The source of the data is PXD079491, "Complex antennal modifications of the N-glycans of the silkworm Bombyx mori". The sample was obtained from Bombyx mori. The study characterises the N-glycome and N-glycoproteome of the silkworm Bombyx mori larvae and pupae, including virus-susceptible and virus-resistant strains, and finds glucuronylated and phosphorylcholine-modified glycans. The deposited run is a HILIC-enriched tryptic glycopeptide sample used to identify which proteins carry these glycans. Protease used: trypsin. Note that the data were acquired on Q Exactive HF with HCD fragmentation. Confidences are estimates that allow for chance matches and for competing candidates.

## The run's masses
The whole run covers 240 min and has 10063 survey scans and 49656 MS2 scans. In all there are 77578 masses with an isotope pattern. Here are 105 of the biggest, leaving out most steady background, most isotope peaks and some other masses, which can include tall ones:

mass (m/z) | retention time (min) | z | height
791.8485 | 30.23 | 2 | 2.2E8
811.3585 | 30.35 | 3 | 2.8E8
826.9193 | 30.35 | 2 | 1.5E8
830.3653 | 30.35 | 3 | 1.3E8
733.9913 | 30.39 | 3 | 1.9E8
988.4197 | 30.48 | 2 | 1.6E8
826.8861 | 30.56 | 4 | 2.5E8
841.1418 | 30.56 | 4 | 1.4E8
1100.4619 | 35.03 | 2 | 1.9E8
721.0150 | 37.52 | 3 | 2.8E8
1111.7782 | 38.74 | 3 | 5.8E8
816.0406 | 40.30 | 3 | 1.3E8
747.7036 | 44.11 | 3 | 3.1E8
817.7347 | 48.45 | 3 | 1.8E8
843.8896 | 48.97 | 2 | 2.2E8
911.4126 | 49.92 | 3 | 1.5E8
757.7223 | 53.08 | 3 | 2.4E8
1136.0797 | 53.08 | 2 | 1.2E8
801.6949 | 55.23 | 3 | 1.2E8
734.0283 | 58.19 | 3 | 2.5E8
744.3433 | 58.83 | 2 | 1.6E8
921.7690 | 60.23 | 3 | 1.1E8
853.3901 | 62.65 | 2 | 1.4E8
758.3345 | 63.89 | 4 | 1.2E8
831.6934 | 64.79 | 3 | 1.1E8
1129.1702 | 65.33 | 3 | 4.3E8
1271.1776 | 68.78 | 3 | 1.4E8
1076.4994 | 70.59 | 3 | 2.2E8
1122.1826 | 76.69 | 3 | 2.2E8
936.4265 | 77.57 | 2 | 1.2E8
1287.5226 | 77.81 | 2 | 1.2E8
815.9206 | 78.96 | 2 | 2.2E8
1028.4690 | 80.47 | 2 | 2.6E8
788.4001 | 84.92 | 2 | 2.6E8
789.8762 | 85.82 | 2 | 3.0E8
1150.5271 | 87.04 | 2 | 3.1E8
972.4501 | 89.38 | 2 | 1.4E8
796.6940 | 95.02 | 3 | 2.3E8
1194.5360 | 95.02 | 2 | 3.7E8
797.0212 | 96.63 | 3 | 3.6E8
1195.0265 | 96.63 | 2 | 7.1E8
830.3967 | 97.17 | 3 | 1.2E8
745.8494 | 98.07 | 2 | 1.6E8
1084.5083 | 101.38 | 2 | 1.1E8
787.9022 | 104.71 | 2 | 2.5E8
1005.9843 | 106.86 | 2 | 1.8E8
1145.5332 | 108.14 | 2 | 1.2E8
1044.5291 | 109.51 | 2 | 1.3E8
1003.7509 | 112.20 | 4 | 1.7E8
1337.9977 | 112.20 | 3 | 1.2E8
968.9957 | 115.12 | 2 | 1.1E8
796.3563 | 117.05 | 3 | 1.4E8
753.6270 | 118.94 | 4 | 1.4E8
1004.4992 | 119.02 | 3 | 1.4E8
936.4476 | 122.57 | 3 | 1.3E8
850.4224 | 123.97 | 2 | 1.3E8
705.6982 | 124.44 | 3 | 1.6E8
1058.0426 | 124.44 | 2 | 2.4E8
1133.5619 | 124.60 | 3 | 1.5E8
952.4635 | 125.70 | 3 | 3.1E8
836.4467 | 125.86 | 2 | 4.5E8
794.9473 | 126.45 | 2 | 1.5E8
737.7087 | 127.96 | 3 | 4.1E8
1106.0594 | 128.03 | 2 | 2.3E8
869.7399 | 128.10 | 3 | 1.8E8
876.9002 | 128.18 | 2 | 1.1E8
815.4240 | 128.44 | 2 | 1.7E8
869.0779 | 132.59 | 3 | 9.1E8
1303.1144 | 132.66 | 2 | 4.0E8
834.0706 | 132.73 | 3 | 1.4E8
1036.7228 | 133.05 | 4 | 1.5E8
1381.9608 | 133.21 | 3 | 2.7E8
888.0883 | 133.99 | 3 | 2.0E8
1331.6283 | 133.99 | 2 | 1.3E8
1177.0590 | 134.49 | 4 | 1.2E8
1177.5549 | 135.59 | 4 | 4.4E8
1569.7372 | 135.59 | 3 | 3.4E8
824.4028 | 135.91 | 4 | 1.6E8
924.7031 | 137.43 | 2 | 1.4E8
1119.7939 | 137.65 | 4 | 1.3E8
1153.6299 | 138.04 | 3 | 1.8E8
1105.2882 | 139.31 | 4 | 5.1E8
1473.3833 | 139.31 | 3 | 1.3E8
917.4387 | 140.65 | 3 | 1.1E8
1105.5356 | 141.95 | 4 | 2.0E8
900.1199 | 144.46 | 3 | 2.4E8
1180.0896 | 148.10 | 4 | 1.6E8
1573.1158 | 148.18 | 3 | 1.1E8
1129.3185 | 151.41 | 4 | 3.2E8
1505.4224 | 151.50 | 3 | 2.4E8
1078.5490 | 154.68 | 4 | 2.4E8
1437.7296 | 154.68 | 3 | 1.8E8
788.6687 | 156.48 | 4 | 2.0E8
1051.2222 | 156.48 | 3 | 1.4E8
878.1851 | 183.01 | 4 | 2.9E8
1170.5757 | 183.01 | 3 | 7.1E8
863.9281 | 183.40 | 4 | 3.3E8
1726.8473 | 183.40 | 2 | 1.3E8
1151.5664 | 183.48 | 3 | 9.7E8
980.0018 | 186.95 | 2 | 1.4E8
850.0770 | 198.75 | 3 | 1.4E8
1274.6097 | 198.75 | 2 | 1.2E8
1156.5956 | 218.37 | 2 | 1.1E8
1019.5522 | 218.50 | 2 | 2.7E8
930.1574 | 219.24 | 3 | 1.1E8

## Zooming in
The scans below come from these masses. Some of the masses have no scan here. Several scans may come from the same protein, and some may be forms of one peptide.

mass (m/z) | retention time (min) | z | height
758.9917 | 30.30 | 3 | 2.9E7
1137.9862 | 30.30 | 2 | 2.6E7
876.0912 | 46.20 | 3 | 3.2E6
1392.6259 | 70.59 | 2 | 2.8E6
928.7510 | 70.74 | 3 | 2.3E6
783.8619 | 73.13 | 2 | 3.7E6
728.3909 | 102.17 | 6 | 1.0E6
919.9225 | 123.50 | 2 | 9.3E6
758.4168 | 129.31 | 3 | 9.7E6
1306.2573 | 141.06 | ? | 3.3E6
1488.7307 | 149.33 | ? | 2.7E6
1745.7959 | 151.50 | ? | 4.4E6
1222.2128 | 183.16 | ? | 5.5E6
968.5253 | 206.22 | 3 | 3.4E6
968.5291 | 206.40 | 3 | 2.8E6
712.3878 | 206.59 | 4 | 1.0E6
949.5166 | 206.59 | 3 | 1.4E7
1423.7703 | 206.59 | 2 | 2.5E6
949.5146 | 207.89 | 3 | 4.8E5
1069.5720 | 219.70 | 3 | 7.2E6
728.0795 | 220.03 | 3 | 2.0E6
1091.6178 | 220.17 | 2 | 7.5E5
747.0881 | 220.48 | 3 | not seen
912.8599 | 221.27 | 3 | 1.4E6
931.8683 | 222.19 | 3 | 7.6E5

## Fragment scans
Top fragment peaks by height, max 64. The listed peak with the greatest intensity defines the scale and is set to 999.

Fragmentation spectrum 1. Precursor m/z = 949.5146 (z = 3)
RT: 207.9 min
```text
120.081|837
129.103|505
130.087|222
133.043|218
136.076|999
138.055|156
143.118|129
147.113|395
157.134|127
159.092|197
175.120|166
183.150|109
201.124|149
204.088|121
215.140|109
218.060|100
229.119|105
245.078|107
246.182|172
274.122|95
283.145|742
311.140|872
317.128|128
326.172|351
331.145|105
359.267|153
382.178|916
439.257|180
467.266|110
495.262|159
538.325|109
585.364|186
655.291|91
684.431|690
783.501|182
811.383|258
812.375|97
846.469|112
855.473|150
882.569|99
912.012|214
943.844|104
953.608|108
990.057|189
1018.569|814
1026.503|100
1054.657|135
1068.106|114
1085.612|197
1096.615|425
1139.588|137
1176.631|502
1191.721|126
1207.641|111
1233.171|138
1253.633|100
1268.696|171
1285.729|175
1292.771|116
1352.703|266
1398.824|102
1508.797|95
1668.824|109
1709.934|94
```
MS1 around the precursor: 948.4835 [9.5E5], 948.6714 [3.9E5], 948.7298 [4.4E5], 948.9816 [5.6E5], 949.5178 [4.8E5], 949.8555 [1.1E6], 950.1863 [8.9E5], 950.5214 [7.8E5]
What each peak is: y1 (147.113), y2 (246.182), y3 (359.267), y6 (684.431), y7 (783.501), y8 (882.569), y9 (953.608), y10 (1054.657), y11 (1191.721), y12 (1292.771), y16 (1709.934), y16++ (855.473), y17++ (912.012), y19++ (990.057), y20++ (1018.569), y21++ (1068.106), y22++ (1096.615), y23++ (1176.631), y24++ (1233.171), y25++ (1268.696), b2 (311.140), b3 (382.178), b4 (495.262), b5 (655.291), b7 (811.383), y1-H2O (129.103), y1-NH3 (130.087), y16-H2O++ (846.469), a2 (283.145), a4 (467.266), LS internal (201.124), LT internal (215.140), C(cam)G internal (218.060), LD internal (229.119), LC(cam) internal (274.122), C(cam)GV internal (317.128), PLD internal (326.172), LC(cam)G internal (331.145), PLDL internal (439.257), PLDLV internal (538.325), imm(F) (120.081), imm(C(cam)) (133.043), imm(Y) (136.076)
Potential peptides: {"YFALC(cam)GVGGVLSC(cam)GLTHTAVVPLDLVK": "confident"}
Source protein: Phosphate carrier protein, mitochondrial (733022, Q1HPL2)

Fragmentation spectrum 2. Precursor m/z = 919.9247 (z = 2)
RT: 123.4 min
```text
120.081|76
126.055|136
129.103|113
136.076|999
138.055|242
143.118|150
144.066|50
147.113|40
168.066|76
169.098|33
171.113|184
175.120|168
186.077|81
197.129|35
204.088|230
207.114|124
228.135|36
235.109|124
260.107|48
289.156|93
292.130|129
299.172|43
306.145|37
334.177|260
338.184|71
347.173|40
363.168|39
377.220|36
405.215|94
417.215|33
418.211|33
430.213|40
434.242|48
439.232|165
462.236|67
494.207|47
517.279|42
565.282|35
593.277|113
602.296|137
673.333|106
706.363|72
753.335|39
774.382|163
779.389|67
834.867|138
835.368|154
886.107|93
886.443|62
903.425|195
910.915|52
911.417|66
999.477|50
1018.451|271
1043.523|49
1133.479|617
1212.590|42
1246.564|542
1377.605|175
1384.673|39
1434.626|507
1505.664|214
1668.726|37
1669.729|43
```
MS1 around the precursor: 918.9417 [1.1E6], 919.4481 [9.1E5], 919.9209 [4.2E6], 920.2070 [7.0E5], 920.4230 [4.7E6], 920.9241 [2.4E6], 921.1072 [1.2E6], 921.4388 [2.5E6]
What each peak is: y1 (175.120), y2 (338.184), y3 (439.232), y4 (602.296), y5 (673.333), y6 (774.382), y7 (903.425), y8 (1018.451), y9 (1133.479), y10 (1246.564), y11 (1377.605), y12 (1434.626), y13 (1505.664), y13++ (753.335), y14 (1668.726), y14++ (834.867), b2 (171.113), b3 (334.177), b4 (405.215), b5 (462.236), b6 (593.277), b7 (706.363), a2 (143.118), a4 (377.220), a5 (434.242), a6 (565.282), prec-H2O++ (910.915), AY-CO internal (207.114), AY internal (235.109), AGM internal (260.107), YAG internal (292.130), AYA internal (306.145), AYAG internal (363.168), imm(Y) (136.076), y14++ isotope (835.368), prec-H2O++ isotope (911.417), y14 isotope (1669.729)
Potential peptides: {"VAYAGMLDDETAYTYR": "confident"}
Source protein: Phosphate carrier protein, mitochondrial (733022, Q1HPL2)

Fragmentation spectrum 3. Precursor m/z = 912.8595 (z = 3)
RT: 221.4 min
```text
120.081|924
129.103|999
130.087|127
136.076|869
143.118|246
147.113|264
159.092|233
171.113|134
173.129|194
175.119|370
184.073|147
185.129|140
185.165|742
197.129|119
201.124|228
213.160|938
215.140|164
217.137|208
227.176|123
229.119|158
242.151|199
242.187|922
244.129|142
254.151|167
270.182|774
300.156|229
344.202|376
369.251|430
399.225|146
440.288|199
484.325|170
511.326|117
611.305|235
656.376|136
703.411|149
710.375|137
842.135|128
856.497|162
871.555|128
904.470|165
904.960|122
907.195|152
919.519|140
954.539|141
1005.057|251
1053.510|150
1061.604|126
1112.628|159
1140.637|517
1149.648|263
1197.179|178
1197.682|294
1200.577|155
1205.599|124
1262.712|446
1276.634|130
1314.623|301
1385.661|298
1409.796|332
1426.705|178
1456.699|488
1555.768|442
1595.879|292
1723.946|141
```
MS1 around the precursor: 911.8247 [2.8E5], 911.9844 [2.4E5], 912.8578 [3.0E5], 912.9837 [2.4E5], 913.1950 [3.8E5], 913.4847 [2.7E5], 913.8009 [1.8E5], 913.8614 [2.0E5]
What each peak is: y1 (175.119), y7 (871.555), y9 (1149.648), y11 (1409.796), y12 (1595.879), y13 (1723.946), y15++ (954.539), y16++ (1005.057), y17++ (1061.604), y19++ (1140.637), y20++ (1197.179), y21+++ (842.135), b2 (213.160), b3 (344.202), a2 (185.165), imm(F) (120.081), imm(Y) (136.076), imm(W) (159.092), y20++ isotope (1197.682)
Potential peptides: {"IVMIGTLTALQWFIYDAVKVWLR": "confident"}
Source protein: Phosphate carrier protein, mitochondrial (733022, Q1HPL2)

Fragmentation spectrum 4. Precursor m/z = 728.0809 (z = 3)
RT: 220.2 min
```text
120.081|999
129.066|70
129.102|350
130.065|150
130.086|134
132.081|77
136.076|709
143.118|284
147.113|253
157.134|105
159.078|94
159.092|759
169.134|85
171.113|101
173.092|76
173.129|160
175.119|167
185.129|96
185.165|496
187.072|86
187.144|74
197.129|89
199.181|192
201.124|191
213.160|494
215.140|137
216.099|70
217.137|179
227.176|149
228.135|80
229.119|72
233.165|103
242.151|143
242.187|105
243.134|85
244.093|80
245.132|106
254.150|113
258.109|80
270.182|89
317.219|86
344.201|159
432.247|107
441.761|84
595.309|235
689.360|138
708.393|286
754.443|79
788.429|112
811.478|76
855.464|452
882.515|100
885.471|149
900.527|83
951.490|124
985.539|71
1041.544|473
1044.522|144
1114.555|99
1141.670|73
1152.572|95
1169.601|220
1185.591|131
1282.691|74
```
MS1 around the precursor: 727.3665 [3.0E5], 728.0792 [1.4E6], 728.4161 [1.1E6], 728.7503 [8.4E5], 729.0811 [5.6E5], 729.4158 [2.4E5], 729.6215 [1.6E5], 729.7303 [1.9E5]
Against scan 3, the neutral mass is about 554.34 Da lighter. Recurring here: scan 3's b2 and b3. Moved by the same mass: scan 3's y7 to 317.219 (y3 here), y9 to 595.309 (y5 here), y11 to 855.464 (y7 here), y12 to 1041.544 (y8 here), y13 to 1169.601 (y9 here).
What each peak is: y1 (147.113), y3 (317.219), y4 (432.247), y5 (595.309), y6 (708.393), y7 (855.464), y8 (1041.544), y9 (1169.601), y10 (1282.691), b2 (213.160), b3 (344.201), b9 (900.527), b11 (1141.670), y1-H2O (129.102), y1-NH3 (130.086), y9-NH3 (1152.572), b8-H2O (811.478), b9-H2O (882.515), a2 (185.165), IG-CO internal (143.118), AL-CO internal (157.134), GT internal (159.078), IG internal (171.113), TA internal (173.092), AL internal (185.129), DA internal (187.072), TL-CO internal (187.144), TL-H2O internal (197.129), TL internal (215.140), MI-CO internal (217.137), LQ internal (242.151), MI internal (245.132), imm(F) (120.081), imm(Y) (136.076), imm(W) (159.092)
Potential peptides: {"IVMIGTLTALQWFIYDAVK": "confident"}
Source protein: Phosphate carrier protein, mitochondrial (733022, Q1HPL2)

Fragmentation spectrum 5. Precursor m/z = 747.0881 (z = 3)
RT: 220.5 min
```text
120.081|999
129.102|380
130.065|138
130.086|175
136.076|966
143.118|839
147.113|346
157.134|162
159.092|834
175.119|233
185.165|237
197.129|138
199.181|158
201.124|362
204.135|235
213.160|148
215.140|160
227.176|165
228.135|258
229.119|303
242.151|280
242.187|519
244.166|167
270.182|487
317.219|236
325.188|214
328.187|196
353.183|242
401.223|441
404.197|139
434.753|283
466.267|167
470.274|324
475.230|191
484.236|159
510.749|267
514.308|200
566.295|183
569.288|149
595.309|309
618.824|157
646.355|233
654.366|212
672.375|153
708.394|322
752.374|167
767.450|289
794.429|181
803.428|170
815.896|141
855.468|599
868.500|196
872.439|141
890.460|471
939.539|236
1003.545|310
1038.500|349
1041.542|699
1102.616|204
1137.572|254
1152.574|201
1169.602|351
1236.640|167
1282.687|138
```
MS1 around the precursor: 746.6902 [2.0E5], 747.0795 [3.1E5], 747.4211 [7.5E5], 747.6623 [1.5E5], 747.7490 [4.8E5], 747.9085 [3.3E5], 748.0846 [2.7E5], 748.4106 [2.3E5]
Compared with scan 4, the neutral mass is about 57.02 Da heavier. The peaks in common include scan 4's y1, y3, y5, y6, y7, y8, y9 and y10. Shifted by that mass: that scan's b2 to 270.182, b3 to 401.223.
What each peak is: y1 (147.113), y3 (317.219), y5 (595.309), y6 (708.394), y7 (855.468), y8 (1041.542), y9 (1169.602), y10 (1282.687), b2 (270.182), b3 (401.223), b4 (514.308), b6 (672.375), y1-H2O (129.102), y1-NH3 (130.086), y9-NH3 (1152.574), b6-H2O (654.366), b7-H2O (767.450), b8-H2O (868.500), b9-H2O (939.539), a1 (143.118), a2 (242.187), TL-H2O internal (197.129), TL internal (215.140), LQ internal (242.151), imm(F) (120.081), imm(Y) (136.076), imm(W) (159.092)
Potential peptides: {"(cam)-IVMIGTLTALQWFIYDAVK": "likely"}
Source protein: Phosphate carrier protein, mitochondrial (733022, Q1HPL2), if the peptide is right

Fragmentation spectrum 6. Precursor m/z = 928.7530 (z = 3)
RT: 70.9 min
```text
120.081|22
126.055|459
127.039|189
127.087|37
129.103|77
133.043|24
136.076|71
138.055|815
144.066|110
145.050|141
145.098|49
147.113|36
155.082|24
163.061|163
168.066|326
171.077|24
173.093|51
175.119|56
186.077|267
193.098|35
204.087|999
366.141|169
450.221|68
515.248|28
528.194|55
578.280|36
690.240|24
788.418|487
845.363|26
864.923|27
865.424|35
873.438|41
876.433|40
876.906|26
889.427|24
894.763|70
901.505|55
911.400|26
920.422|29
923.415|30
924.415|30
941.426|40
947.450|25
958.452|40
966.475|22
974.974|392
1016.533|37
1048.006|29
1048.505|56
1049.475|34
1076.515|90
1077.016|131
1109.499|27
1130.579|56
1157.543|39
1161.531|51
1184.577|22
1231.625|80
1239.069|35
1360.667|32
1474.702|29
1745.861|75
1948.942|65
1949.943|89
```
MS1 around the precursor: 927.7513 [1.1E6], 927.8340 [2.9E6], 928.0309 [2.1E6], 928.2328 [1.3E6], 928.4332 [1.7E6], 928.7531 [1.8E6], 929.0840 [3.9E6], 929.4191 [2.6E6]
What each peak is: y1 (147.113), y4 (450.221), y5 (578.280), y7 (788.418), y8 (901.505), y9 (1016.533), y10 (1130.579), y11 (1231.625), y12 (1360.667), y13 (1474.702), b2 (173.093), b5 (515.248), b8 (845.363), b9 (958.452), y1-H2O (129.103), b2-H2O (155.082), b9-NH3 (941.426), a2 (145.098), HexNAc fragment oxonium (138.055), HexNAc fragment oxonium (144.066), HexNAc-2H2O oxonium (168.066), HexNAc-H2O oxonium (186.077), HexNAc oxonium (204.087), HexHexNAc oxonium (366.141), Hex2HexNAc oxonium (528.194), Y0++ (873.438), Y1++ (974.974), Y1+Fuc++ (1048.006), Y2++ (1076.515), Y3++ (1157.543), Y0 (1745.861), Y1 (1948.942), Y1+Fuc++ isotope (1048.505), Y2++ isotope (1077.016), Y1 isotope (1949.943)
Potential peptides: {"TAVN(HexNAc2Hex3Fuc1)ETNDIPLQSTDK": "probable"}
Source protein: Acrosin (A0A8R1WJ15)

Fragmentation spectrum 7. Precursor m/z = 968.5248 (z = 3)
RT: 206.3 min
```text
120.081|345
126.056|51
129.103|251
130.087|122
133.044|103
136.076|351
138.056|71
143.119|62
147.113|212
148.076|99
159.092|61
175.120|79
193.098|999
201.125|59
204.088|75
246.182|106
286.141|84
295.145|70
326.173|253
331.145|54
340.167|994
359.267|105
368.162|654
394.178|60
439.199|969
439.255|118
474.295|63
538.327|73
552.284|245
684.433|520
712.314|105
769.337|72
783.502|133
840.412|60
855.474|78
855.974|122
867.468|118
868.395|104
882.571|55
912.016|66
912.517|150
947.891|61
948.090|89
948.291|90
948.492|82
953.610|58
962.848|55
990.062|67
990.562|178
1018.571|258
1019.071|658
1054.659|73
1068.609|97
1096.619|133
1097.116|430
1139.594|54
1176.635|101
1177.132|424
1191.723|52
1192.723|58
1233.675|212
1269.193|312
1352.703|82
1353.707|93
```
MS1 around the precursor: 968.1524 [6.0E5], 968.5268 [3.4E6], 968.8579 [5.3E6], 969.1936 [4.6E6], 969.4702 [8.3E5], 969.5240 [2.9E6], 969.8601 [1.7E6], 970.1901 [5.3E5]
Against scan 1, the neutral mass is about 57.03 Da heavier. Shared peaks include scan 1's y10, y11, y16++, y17++, y19++, y20++, y22++ and y23++. Shifted by that mass: scan 1's b2 to 368.162, b3 to 439.199, b4 to 552.284, b5 to 712.314.
What each peak is: y1 (147.113), y2 (246.182), y3 (359.267), y4 (474.295), y6 (684.433), y7 (783.502), y8 (882.571), y9 (953.610), y10 (1054.659), y11 (1191.723), y16++ (855.474), y17++ (912.016), y19++ (990.062), y20++ (1018.571), y22++ (1096.619), y23++ (1176.635), b2 (368.162), b3 (439.199), b4 (552.284), b5 (712.314), b6 (769.337), y1-H2O (129.103), y1-NH3 (130.087), a1 (193.098), a2 (340.167), prec-NH3+++ (962.848), LS internal (201.125), PLD internal (326.173), LC(cam)G internal (331.145), PLDL internal (439.255), PLDLV internal (538.327), imm(F) (120.081), imm(C(cam)) (133.044), imm(Y) (136.076), y16++ isotope (855.974), y11 isotope (1192.723)
Potential peptides: {"(cam)-YFALC(cam)GVGGVLSC(cam)GLTHTAVVPLDLVK": "likely"}
Source protein: Phosphate carrier protein, mitochondrial (733022, Q1HPL2), if the peptide is right

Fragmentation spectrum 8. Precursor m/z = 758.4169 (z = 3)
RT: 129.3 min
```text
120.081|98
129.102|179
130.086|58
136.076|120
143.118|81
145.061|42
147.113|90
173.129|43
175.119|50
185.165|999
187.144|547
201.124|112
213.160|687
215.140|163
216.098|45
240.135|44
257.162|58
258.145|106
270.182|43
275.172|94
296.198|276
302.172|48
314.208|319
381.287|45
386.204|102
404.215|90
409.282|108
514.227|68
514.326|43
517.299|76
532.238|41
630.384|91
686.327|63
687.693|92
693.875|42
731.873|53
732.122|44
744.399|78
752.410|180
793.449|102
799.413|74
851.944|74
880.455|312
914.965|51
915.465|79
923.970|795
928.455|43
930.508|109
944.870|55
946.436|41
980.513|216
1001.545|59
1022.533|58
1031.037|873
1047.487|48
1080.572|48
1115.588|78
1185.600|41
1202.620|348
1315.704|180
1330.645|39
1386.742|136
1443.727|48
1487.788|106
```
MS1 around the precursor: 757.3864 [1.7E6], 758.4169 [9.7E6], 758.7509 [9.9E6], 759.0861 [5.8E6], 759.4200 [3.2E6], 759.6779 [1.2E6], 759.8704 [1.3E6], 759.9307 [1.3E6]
What each peak is: y1 (147.113), y2 (275.172), y3 (404.215), y4 (517.299), y5 (630.384), y6 (793.449), y7 (930.508), y8 (1001.545), y9 (1115.588), y10 (1202.620), y11 (1315.704), y12 (1386.742), y12++ (693.875), y13 (1487.788), y13++ (744.399), y15++ (851.944), y16++ (880.455), y17++ (923.970), y18++ (980.513), y19++ (1031.037), y19+++ (687.693), y20++ (1080.572), b2 (213.160), b3 (314.208), b5 (514.326), y1-H2O (129.102), y1-NH3 (130.086), y2-H2O (257.162), y2-NH3 (258.145), y3-H2O (386.204), y10-NH3 (1185.600), y17-H2O++ (914.965), y17-NH3++ (915.465), y19-NH3++ (1022.533), b3-H2O (296.198), b4-H2O (409.282), a2 (185.165), prec-H2O+++ (752.410), SG internal (145.061), VT-CO internal (173.129), TI-CO internal (187.144), VT internal (201.124), TI internal (215.140), SQ internal (216.098), TIS internal (302.172), imm(Y) (136.076)
Potential peptides: {"IVTISGSQTAISNAHYLIEQK": "confident"}
Source protein: K Homology domain-containing protein (A0A8R2G879)

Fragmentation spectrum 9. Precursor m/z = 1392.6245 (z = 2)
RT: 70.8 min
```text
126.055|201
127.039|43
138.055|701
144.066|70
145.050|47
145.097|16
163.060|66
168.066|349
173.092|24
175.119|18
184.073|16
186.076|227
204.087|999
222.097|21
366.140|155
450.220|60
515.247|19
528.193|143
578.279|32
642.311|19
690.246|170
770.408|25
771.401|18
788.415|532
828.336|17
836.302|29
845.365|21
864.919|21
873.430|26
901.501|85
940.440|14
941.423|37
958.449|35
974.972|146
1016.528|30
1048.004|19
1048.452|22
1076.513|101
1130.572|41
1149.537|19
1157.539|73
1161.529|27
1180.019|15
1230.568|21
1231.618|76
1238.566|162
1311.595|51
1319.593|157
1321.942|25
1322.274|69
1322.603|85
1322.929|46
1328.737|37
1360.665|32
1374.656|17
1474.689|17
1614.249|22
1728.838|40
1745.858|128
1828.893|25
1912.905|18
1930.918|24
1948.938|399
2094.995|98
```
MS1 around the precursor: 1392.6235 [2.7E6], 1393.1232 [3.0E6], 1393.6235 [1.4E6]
What each peak is: y4 (450.220), y5 (578.279), y7 (788.415), y8 (901.501), y9 (1016.528), y10 (1130.572), y11 (1231.618), y12 (1360.665), b2 (173.092), b5 (515.247), b8 (845.365), b9 (958.449), y7-H2O (770.408), b8-NH3 (828.336), b9-H2O (940.440), b9-NH3 (941.423), a2 (145.097), HexNAc fragment oxonium (138.055), HexNAc fragment oxonium (144.066), HexNAc-2H2O oxonium (168.066), HexNAc-H2O oxonium (186.076), HexNAc oxonium (204.087), HexHexNAc oxonium (366.140), Hex2HexNAc oxonium (528.193), Y0++ (873.430), Y1++ (974.972), Y1+Fuc++ (1048.004), Y2++ (1076.513), Y2+Fuc++ (1149.537), Y3++ (1157.539), Y4++ (1238.566), Y5++ (1319.593), Y0 (1745.858), Y1 (1948.938), Y1+Fuc (2094.995), PLQSTD internal (642.311)
Potential peptides: {"TAVN(HexNAc2Hex3Fuc1)ETNDIPLQSTDK": "probable"}
Source protein: Acrosin (A0A8R1WJ15)

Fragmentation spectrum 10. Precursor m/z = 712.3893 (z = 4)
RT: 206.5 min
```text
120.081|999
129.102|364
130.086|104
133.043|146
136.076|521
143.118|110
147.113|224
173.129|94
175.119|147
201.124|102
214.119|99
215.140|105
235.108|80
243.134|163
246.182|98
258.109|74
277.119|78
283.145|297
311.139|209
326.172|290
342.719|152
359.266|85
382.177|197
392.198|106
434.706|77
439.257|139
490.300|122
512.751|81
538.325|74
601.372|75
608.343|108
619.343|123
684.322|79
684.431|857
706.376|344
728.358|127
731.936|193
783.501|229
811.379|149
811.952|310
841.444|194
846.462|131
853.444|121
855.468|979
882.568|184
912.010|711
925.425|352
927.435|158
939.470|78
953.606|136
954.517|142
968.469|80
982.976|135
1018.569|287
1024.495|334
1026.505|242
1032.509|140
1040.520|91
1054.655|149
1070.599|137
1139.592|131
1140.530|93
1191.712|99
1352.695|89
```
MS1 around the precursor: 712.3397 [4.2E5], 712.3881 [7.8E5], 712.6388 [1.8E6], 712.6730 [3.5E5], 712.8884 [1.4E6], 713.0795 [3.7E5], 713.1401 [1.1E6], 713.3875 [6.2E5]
The same neutral mass as scan 1, at another charge. Shared peaks include that scan's y7, y8, y9, y10, y11, y16++, y17++ and y20++.
What each peak is: y1 (147.113), y2 (246.182), y3 (359.266), y6 (684.431), y6++ (342.719), y7 (783.501), y8 (882.568), y9 (953.606), y10 (1054.655), y11 (1191.712), y14++ (731.936), y15++ (811.952), y16++ (855.468), y17++ (912.010), y17+++ (608.343), y20++ (1018.569), b2 (311.139), b3 (382.177), b7 (811.379), b9 (925.425), b10 (1024.495), b19++ (982.976), b20++ (1032.509), y1-H2O (129.102), y1-NH3 (130.086), y16-H2O++ (846.462), a2 (283.145), LS-CO internal (173.129), LS internal (201.124), GVG internal (214.119), LT internal (215.140), PLD internal (326.172), PLDL internal (439.257), PLDLV internal (538.325), imm(F) (120.081), imm(C(cam)) (133.043), imm(Y) (136.076)
Potential peptides: {"YFALC(cam)GVGGVLSC(cam)GLTHTAVVPLDLVK": "confident"}
Source protein: Phosphate carrier protein, mitochondrial (733022, Q1HPL2)
Probable co-eluting peptide: RDDIDIILINQNIAELIR [z=3] - y1 (175.119), y5 (601.372), b6 (728.358), b7 (841.444), y9 (1070.599)

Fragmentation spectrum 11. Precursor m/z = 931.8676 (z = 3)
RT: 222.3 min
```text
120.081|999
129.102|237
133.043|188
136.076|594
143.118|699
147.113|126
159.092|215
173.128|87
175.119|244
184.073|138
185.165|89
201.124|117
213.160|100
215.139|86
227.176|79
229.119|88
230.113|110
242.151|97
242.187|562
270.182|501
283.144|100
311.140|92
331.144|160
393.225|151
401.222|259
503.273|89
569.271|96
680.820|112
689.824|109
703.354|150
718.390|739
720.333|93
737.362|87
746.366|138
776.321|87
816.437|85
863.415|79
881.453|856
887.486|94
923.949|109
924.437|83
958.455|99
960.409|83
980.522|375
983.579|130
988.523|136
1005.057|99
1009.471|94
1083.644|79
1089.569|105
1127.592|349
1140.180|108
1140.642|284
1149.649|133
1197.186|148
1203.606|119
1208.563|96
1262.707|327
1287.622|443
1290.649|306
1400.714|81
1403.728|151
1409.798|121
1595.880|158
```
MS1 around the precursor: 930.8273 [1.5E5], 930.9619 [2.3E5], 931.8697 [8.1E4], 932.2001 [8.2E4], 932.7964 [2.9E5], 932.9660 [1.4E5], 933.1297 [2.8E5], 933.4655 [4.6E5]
What each peak is: y1 (175.119), y9 (1149.649), y11 (1409.798), y12 (1595.880), y16++ (1005.057), y19++ (1140.642), y20++ (1197.186), b2 (270.182), b3 (401.222), a1 (143.118), a2 (242.187), TL internal (215.139), LQ internal (242.151), imm(F) (120.081), imm(Y) (136.076), imm(W) (159.092)
Potential peptides: {"(cam)-IVMIGTLTALQWFIYDAVKVWLR": "unlikely"}
Source protein: Phosphate carrier protein, mitochondrial (733022, Q1HPL2), if the peptide is right

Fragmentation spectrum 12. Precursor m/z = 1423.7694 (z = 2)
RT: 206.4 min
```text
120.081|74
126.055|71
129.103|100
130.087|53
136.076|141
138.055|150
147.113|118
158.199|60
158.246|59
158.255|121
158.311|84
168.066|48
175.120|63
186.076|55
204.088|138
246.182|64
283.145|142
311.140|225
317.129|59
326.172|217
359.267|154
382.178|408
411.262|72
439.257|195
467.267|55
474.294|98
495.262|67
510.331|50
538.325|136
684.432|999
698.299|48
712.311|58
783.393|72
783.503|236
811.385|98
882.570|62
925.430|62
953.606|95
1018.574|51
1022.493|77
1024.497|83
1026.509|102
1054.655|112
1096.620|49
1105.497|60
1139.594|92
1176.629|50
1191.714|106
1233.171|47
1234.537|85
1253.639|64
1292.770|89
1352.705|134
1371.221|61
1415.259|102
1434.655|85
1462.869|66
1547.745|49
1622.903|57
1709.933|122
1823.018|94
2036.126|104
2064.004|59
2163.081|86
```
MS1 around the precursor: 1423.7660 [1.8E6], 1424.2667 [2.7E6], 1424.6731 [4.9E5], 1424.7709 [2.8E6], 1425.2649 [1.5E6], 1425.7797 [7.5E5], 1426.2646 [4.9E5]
The same neutral mass as scan 1, at another charge. Shared peaks include scan 1's y10, y11, y12, y16, y20++, y22++, y23++ and y24++.
What each peak is: y1 (147.113), y2 (246.182), y3 (359.267), y4 (474.294), y6 (684.432), y7 (783.503), y8 (882.570), y9 (953.606), y10 (1054.655), y11 (1191.714), y12 (1292.770), y14 (1462.869), y15 (1622.903), y16 (1709.933), y17 (1823.018), y20 (2036.126), y20++ (1018.574), y22++ (1096.620), y23++ (1176.629), y24++ (1233.171), b2 (311.140), b3 (382.178), b4 (495.262), b6 (712.311), b7 (811.385), b9 (925.430), b10 (1024.497), b20 (2064.004), b21 (2163.081), y1-H2O (129.103), y1-NH3 (130.087), a2 (283.145), a4 (467.267), a7 (783.393), C(cam)GV internal (317.129), PLD internal (326.172), PLDL internal (439.257), PLDLV internal (538.325), imm(F) (120.081), imm(Y) (136.076)
Potential peptides: {"YFALC(cam)GVGGVLSC(cam)GLTHTAVVPLDLVK": "confident"}
Source protein: Phosphate carrier protein, mitochondrial (733022, Q1HPL2)

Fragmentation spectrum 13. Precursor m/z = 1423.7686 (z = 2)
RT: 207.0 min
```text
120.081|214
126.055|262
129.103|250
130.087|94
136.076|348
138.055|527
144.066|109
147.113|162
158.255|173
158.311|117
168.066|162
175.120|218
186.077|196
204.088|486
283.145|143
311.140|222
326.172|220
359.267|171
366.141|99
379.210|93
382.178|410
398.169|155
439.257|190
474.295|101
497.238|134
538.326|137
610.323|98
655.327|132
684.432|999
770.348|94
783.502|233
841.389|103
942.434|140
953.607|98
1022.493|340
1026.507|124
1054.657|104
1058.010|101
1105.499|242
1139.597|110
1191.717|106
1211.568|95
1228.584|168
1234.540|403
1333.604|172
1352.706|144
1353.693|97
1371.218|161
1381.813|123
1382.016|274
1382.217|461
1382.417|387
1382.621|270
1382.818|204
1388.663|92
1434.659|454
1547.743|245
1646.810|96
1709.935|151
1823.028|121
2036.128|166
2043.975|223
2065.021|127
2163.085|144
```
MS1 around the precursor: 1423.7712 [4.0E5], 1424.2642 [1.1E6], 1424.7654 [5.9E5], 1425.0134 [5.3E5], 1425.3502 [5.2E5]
Same neutral mass as scan 1, at another charge. The peaks in common include that scan's y1, y3, y6, y7, y9, y10, y11 and y16.
What each peak is: y1 (147.113), y3 (359.267), y4 (474.295), y6 (684.432), y7 (783.502), y9 (953.607), y10 (1054.657), y11 (1191.717), y16 (1709.935), y17 (1823.028), y20 (2036.128), b2 (311.140), b3 (382.178), b21 (2163.085), y1-H2O (129.103), y1-NH3 (130.087), a2 (283.145), PLD internal (326.172), PLDL internal (439.257), PLDLV internal (538.326), imm(F) (120.081), imm(Y) (136.076)
Potential peptides: {"YFALC(cam)GVGGVLSC(cam)GLTHTAVVPLDLVK": "confident"}
Source protein: Phosphate carrier protein, mitochondrial (733022, Q1HPL2)

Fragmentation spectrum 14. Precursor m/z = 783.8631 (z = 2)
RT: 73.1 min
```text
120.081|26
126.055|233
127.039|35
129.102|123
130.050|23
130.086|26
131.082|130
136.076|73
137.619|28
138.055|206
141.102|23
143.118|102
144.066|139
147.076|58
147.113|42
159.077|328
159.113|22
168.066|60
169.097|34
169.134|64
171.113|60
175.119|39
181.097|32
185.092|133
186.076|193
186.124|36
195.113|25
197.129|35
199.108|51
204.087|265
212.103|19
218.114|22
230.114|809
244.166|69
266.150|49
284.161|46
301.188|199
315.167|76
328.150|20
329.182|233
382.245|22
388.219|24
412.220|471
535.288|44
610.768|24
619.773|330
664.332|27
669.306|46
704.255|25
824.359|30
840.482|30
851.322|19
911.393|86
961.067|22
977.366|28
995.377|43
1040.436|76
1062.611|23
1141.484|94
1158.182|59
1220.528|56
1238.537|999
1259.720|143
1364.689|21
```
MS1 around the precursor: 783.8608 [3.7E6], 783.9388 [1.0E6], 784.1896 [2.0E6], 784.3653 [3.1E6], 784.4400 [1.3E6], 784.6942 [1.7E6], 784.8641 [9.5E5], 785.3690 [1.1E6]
What each peak is: y1 (147.113), y2 (244.166), y4 (388.219), y5 (535.288), y6 (664.332), y7 (824.359), y8 (911.393), y9 (1040.436), y10 (1141.484), y11 (1238.537), y11++ (619.773), y12++ (669.306), b2 (159.077), b3 (230.114), b4 (329.182), y1-H2O (129.102), y1-NH3 (130.086), y11-H2O (1220.528), y11-H2O++ (610.768), b3-H2O (212.103), a2 (131.082), a4 (301.188), AV-CO internal (143.118), VP-CO internal (169.134), AV internal (171.113), PT-H2O internal (181.097), SP internal (185.092), VP internal (197.129), PT internal (199.108), PTE internal (328.150), PTESC(cam)E internal (704.255), imm(F) (120.081)
Potential peptides: {"SAAVPTESC(cam)EFGSPK": "probable"}
Source protein: Phosphate carrier protein, mitochondrial (733022, Q1HPL2)

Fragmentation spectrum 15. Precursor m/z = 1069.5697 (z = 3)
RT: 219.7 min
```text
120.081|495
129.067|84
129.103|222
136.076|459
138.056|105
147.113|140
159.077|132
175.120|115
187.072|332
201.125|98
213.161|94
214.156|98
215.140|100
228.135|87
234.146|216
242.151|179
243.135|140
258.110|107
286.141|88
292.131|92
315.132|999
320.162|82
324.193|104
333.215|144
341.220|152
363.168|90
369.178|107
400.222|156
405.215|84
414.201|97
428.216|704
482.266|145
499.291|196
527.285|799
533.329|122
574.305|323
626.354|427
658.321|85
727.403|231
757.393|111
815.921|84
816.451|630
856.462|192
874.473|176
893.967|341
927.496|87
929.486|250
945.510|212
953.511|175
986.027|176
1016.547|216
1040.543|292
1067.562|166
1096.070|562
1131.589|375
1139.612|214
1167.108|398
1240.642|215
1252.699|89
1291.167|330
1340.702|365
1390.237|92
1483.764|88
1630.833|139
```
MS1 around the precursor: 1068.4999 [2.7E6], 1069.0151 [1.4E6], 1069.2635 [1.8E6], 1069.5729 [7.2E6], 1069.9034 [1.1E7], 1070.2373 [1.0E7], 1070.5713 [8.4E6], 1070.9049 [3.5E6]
What each peak is: y1 (147.113), y2 (234.146), y3 (333.215), y5 (533.329), y8 (816.451), y9 (953.511), y10 (1040.543), y11 (1139.612), y12 (1252.699), y14 (1483.764), y15 (1630.833), y15++ (815.921), y17++ (893.967), y18++ (929.486), y19++ (986.027), y20++ (1067.562), y21++ (1096.070), y22++ (1131.589), y23++ (1167.108), y24++ (1240.642), y25++ (1291.167), y26++ (1340.702), y27++ (1390.237), b2 (187.072), b3 (315.132), b4 (428.216), b5 (527.285), b6 (626.354), b7 (727.403), b8 (874.473), b9 (945.510), b10 (1016.547), y1-H2O (129.103), b8-H2O (856.462), b9-H2O (927.496), a2 (159.077), a4 (400.222), a5 (499.291), AG internal (129.067), VT internal (201.125), LV internal (213.161), QL-CO internal (214.156), AGV internal (228.135), QL internal (242.151), EQ internal (258.110), AGY internal (292.131), TFA internal (320.162), QLV internal (341.220), AAGY internal (363.168), AGYI internal (405.215), imm(F) (120.081), imm(Y) (136.076)
Potential peptides: {"GEQLVVTFAAGYIAGVFC(cam)AIVSHPADTVVSK": "confident"}
Source protein: Phosphate carrier protein, mitochondrial (733022, Q1HPL2)

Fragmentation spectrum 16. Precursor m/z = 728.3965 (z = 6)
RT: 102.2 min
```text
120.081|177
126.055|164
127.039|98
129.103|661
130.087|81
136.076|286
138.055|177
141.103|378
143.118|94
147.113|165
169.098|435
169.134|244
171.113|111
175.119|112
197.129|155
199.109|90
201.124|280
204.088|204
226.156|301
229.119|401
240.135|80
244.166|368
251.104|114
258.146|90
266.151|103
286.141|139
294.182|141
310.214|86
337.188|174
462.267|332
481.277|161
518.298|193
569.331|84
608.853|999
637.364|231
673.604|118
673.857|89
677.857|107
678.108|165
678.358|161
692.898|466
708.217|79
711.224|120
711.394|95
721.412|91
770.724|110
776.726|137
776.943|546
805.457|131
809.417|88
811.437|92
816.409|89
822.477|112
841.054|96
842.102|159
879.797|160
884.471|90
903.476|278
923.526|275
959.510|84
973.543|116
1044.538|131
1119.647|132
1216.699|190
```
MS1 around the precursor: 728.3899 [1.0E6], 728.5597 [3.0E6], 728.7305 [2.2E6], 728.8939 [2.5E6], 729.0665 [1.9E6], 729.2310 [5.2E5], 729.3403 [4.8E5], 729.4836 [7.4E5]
What each peak is: -
Potential peptides: unassigned

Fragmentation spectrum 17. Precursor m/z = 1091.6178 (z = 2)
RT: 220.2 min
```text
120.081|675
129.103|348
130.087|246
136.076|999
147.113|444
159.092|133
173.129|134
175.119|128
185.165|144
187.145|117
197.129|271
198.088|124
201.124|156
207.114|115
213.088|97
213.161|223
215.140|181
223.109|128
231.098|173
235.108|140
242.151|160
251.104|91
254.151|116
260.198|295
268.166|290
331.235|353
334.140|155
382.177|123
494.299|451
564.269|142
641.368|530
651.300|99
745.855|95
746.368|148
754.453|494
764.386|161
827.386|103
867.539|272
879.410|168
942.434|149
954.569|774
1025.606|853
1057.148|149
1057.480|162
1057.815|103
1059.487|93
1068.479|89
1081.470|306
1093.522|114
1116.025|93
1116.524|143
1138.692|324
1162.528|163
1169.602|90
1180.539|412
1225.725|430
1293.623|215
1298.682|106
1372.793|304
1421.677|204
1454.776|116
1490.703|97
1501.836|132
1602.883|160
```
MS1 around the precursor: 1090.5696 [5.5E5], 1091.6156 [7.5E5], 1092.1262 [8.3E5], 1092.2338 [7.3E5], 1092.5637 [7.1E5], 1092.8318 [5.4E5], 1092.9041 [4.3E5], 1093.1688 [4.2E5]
Same neutral mass as scan 4, at another charge and at about the same time. Recurring here: that scan's b2, y1 and y9.
What each peak is: y1 (147.113), y9 (1169.602), y12 (1454.776), b2 (213.161), y1-H2O (129.103), y1-NH3 (130.087), a2 (185.165), imm(F) (120.081), imm(Y) (136.076), imm(W) (159.092)
Potential peptides: {"IVMIGTLTALQWFIYDAVK": "possible", "VTPQQLQRRSMSVPTAAALK": "unlikely"}
Another sequence also explains some of the peaks.
Source protein: Phosphate carrier protein, mitochondrial (733022, Q1HPL2), if the peptide is right
Probable co-eluting peptide: LTAYDSLDSDVLQSYTEFSLASLLFYALK [z=3] - b2 (215.140), y2 (260.198), y3 (331.235), y4 (494.299), b5 (564.269), y5 (641.368), b6 (651.300), y6 (754.453), b7 (764.386), y7 (867.539), b8 (879.410), y8 (954.569), y9 (1025.606), b10 (1081.470), y10 (1138.692), b11 (1180.539), y11 (1225.725), b12 (1293.623), y12 (1372.793), b13 (1421.677), y13 (1501.836), y14 (1602.883)

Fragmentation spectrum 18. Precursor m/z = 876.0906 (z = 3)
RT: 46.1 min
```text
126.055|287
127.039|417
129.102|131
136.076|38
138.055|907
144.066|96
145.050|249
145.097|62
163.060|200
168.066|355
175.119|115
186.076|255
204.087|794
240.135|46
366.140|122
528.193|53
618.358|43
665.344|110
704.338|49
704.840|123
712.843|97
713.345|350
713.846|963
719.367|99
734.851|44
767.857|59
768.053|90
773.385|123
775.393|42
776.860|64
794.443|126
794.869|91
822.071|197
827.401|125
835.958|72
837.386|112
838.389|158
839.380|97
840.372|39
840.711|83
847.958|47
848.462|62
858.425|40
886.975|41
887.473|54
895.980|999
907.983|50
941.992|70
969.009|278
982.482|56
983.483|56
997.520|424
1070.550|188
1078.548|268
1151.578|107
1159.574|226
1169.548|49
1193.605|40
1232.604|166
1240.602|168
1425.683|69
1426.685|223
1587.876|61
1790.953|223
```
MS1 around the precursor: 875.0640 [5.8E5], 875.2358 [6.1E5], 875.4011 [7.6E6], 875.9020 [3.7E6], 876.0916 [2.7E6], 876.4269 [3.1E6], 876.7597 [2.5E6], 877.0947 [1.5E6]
What each peak is: -
Potential peptides: unknown

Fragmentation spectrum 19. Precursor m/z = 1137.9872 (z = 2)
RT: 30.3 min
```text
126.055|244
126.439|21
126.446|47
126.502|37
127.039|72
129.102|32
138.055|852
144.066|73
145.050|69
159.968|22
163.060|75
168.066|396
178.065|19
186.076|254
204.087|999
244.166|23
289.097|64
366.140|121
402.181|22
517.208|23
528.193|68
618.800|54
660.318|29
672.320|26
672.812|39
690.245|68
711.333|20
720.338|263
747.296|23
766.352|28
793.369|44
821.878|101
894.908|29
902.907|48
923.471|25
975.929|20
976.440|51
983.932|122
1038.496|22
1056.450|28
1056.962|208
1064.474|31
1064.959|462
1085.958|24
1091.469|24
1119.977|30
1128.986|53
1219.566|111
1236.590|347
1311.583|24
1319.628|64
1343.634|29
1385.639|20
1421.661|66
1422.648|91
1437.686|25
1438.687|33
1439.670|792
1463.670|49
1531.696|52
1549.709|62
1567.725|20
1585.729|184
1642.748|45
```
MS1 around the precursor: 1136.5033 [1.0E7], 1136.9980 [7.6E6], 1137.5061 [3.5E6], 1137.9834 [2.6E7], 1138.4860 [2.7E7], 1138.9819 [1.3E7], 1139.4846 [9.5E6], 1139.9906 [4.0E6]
What each peak is: b2 (289.097), b3 (402.181), b4 (517.208), b6 (747.296), b8 (976.440), y1-H2O (129.102), HexNAc fragment oxonium (138.055), HexNAc fragment oxonium (144.066), HexNAc-2H2O oxonium (168.066), HexNAc-H2O oxonium (186.076), HexNAc oxonium (204.087), HexHexNAc oxonium (366.140), Hex2HexNAc oxonium (528.193), Y0++ (618.800), Y1++ (720.338), Y1+Fuc++ (793.369), Y2++ (821.878), Y2+Fuc++ (894.908), Y3++ (902.907), Y4++ (983.932), Y5++ (1064.959), Y0 (1236.590), Y1 (1439.670), Y1+Fuc (1585.729), Y2 (1642.748)
Potential peptides: {"C(cam)QLDTEKTN(HexNAc2Hex3Fuc1)K": "probable"}
Source protein: Single domain-containing protein (A0A8R2APZ9)

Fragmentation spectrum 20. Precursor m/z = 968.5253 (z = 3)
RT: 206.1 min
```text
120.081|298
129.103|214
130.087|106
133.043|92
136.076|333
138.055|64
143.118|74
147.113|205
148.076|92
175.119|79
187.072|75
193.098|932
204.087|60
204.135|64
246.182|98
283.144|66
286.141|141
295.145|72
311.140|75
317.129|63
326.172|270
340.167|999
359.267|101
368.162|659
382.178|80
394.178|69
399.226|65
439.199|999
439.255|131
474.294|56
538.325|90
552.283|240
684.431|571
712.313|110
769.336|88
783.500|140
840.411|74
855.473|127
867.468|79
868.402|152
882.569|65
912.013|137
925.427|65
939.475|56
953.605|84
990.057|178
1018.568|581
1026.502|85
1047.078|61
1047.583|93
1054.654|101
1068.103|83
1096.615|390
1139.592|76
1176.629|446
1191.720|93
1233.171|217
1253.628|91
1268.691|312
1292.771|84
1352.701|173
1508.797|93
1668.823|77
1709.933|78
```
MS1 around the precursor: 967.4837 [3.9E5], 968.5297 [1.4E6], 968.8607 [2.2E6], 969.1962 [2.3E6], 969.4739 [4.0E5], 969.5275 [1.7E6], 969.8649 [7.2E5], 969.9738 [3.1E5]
Compared with scan 10, the neutral mass is about 57.03 Da heavier. The peaks in common include that scan's y7, y8, y9, y10, y11, y16++, y17++ and y20++. Shifted by that mass: scan 10's b2 to 368.162, b3 to 439.199, b7 to 868.402.
What each peak is: y1 (147.113), y2 (246.182), y3 (359.267), y4 (474.294), y6 (684.431), y7 (783.500), y8 (882.569), y9 (953.605), y10 (1054.654), y11 (1191.720), y12 (1292.771), y16 (1709.933), y16++ (855.473), y17++ (912.013), y19++ (990.057), y20++ (1018.568), y21++ (1068.103), y22++ (1096.615), y23++ (1176.629), y24++ (1233.171), y25++ (1268.691), b2 (368.162), b3 (439.199), b4 (552.283), b5 (712.313), b6 (769.336), b7 (868.402), b8 (925.427), y1-H2O (129.103), y1-NH3 (130.087), a1 (193.098), a2 (340.167), a7 (840.411), C(cam)GV internal (317.129), PLD internal (326.172), PLDL internal (439.255), PLDLV internal (538.325), imm(F) (120.081), imm(C(cam)) (133.043), imm(Y) (136.076)
Potential peptides: {"(cam)-YFALC(cam)GVGGVLSC(cam)GLTHTAVVPLDLVK": "likely"}
Source protein: Phosphate carrier protein, mitochondrial (733022, Q1HPL2), if the peptide is right

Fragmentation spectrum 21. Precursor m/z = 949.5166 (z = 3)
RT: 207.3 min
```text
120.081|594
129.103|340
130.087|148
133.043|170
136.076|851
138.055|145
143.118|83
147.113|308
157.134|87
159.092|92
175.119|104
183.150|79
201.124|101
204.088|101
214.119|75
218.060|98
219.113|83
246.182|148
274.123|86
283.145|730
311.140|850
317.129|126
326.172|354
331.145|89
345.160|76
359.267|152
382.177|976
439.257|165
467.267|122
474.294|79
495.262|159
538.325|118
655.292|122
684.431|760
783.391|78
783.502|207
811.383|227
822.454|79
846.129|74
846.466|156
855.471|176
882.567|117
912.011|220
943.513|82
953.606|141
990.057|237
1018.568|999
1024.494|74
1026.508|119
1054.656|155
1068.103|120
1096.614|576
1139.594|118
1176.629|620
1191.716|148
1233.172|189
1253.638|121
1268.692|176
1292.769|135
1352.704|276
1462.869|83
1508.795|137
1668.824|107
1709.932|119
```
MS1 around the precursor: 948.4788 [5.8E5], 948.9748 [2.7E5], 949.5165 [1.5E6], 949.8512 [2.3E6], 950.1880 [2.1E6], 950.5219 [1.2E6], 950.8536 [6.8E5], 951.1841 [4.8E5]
The same neutral mass as scan 10, in a different charge state. Recurring here: that scan's y7, y8, y9, y10, y11, y16++, y17++ and y20++.
What each peak is: y1 (147.113), y2 (246.182), y3 (359.267), y4 (474.294), y6 (684.431), y7 (783.502), y8 (882.567), y9 (953.606), y10 (1054.656), y11 (1191.716), y12 (1292.769), y14 (1462.869), y16 (1709.932), y16++ (855.471), y17++ (912.011), y19++ (990.057), y20++ (1018.568), y21++ (1068.103), y22++ (1096.614), y23++ (1176.629), y24++ (1233.172), y24+++ (822.454), y25++ (1268.692), y25+++ (846.129), b2 (311.140), b3 (382.177), b4 (495.262), b5 (655.292), b7 (811.383), b10 (1024.494), y1-H2O (129.103), y1-NH3 (130.087), y16-H2O++ (846.466), a2 (283.145), a4 (467.267), a7 (783.391), LS internal (201.124), GVG internal (214.119), C(cam)G internal (218.060), FA internal (219.113), LC(cam) internal (274.123), C(cam)GV internal (317.129), PLD internal (326.172), LC(cam)G internal (331.145), ALC(cam) internal (345.160), PLDL internal (439.257), PLDLV internal (538.325), imm(F) (120.081), imm(C(cam)) (133.043), imm(Y) (136.076)
Potential peptides: {"YFALC(cam)GVGGVLSC(cam)GLTHTAVVPLDLVK": "confident"}
Source protein: Phosphate carrier protein, mitochondrial (733022, Q1HPL2)

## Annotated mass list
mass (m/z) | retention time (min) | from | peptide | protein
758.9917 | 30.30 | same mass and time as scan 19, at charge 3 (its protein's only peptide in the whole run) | C(cam)QLDTEKTN(HexNAc2Hex3Fuc1)K | Single domain-containing protein (A0A8R2APZ9) (rests on one peptide)
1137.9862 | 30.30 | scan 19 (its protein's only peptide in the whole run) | C(cam)QLDTEKTN(HexNAc2Hex3Fuc1)K | Single domain-containing protein (A0A8R2APZ9) (rests on one peptide)
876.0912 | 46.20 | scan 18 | unknown | -
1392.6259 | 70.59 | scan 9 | TAVN(HexNAc2Hex3Fuc1)ETNDIPLQSTDK | Acrosin (A0A8R1WJ15)
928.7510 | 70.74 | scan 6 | TAVN(HexNAc2Hex3Fuc1)ETNDIPLQSTDK | Acrosin (A0A8R1WJ15)
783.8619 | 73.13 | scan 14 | SAAVPTESC(cam)EFGSPK | Phosphate carrier protein, mitochondrial (Q1HPL2)
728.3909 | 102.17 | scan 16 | unknown | -
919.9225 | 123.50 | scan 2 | VAYAGMLDDETAYTYR | Phosphate carrier protein, mitochondrial (Q1HPL2)
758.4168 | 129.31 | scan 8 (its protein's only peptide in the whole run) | IVTISGSQTAISNAHYLIEQK | K Homology domain-containing protein (A0A8R2G879) (rests on one peptide)
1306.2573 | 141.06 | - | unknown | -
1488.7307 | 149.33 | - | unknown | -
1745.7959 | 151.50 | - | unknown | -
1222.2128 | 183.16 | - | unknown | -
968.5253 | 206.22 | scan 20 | (cam)-YFALC(cam)GVGGVLSC(cam)GLTHTAVVPLDLVK (uncertain) | Phosphate carrier protein, mitochondrial (Q1HPL2), if the peptide is right
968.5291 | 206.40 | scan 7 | (cam)-YFALC(cam)GVGGVLSC(cam)GLTHTAVVPLDLVK (uncertain) | Phosphate carrier protein, mitochondrial (Q1HPL2), if the peptide is right
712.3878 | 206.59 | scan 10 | YFALC(cam)GVGGVLSC(cam)GLTHTAVVPLDLVK | Phosphate carrier protein, mitochondrial (Q1HPL2)
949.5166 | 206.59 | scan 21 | YFALC(cam)GVGGVLSC(cam)GLTHTAVVPLDLVK | Phosphate carrier protein, mitochondrial (Q1HPL2)
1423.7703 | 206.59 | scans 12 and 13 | YFALC(cam)GVGGVLSC(cam)GLTHTAVVPLDLVK | Phosphate carrier protein, mitochondrial (Q1HPL2)
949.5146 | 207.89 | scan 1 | YFALC(cam)GVGGVLSC(cam)GLTHTAVVPLDLVK | Phosphate carrier protein, mitochondrial (Q1HPL2)
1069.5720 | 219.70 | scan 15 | GEQLVVTFAAGYIAGVFC(cam)AIVSHPADTVVSK | Phosphate carrier protein, mitochondrial (Q1HPL2)
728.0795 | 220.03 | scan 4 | IVMIGTLTALQWFIYDAVK | Phosphate carrier protein, mitochondrial (Q1HPL2)
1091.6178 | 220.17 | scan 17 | IVMIGTLTALQWFIYDAVK (uncertain) | Phosphate carrier protein, mitochondrial (Q1HPL2), if the peptide is right
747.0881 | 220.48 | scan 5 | (cam)-IVMIGTLTALQWFIYDAVK (uncertain) | Phosphate carrier protein, mitochondrial (Q1HPL2), if the peptide is right
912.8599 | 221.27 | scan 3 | IVMIGTLTALQWFIYDAVKVWLR | Phosphate carrier protein, mitochondrial (Q1HPL2)
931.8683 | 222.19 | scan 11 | (cam)-IVMIGTLTALQWFIYDAVKVWLR (only a guess) | Phosphate carrier protein, mitochondrial (Q1HPL2), if the peptide is right

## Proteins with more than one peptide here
- Scans 1, 2, 3, 4, 10, 12, 13, 14, 15 and 21: 6 peptides of Phosphate carrier protein, mitochondrial (733022, Q1HPL2). These scans cover residues 41-82, 138-153, 252-282 and 311-333 of its 358 residues. Scans 5, 7, 11, 17 and 20 may belong here too.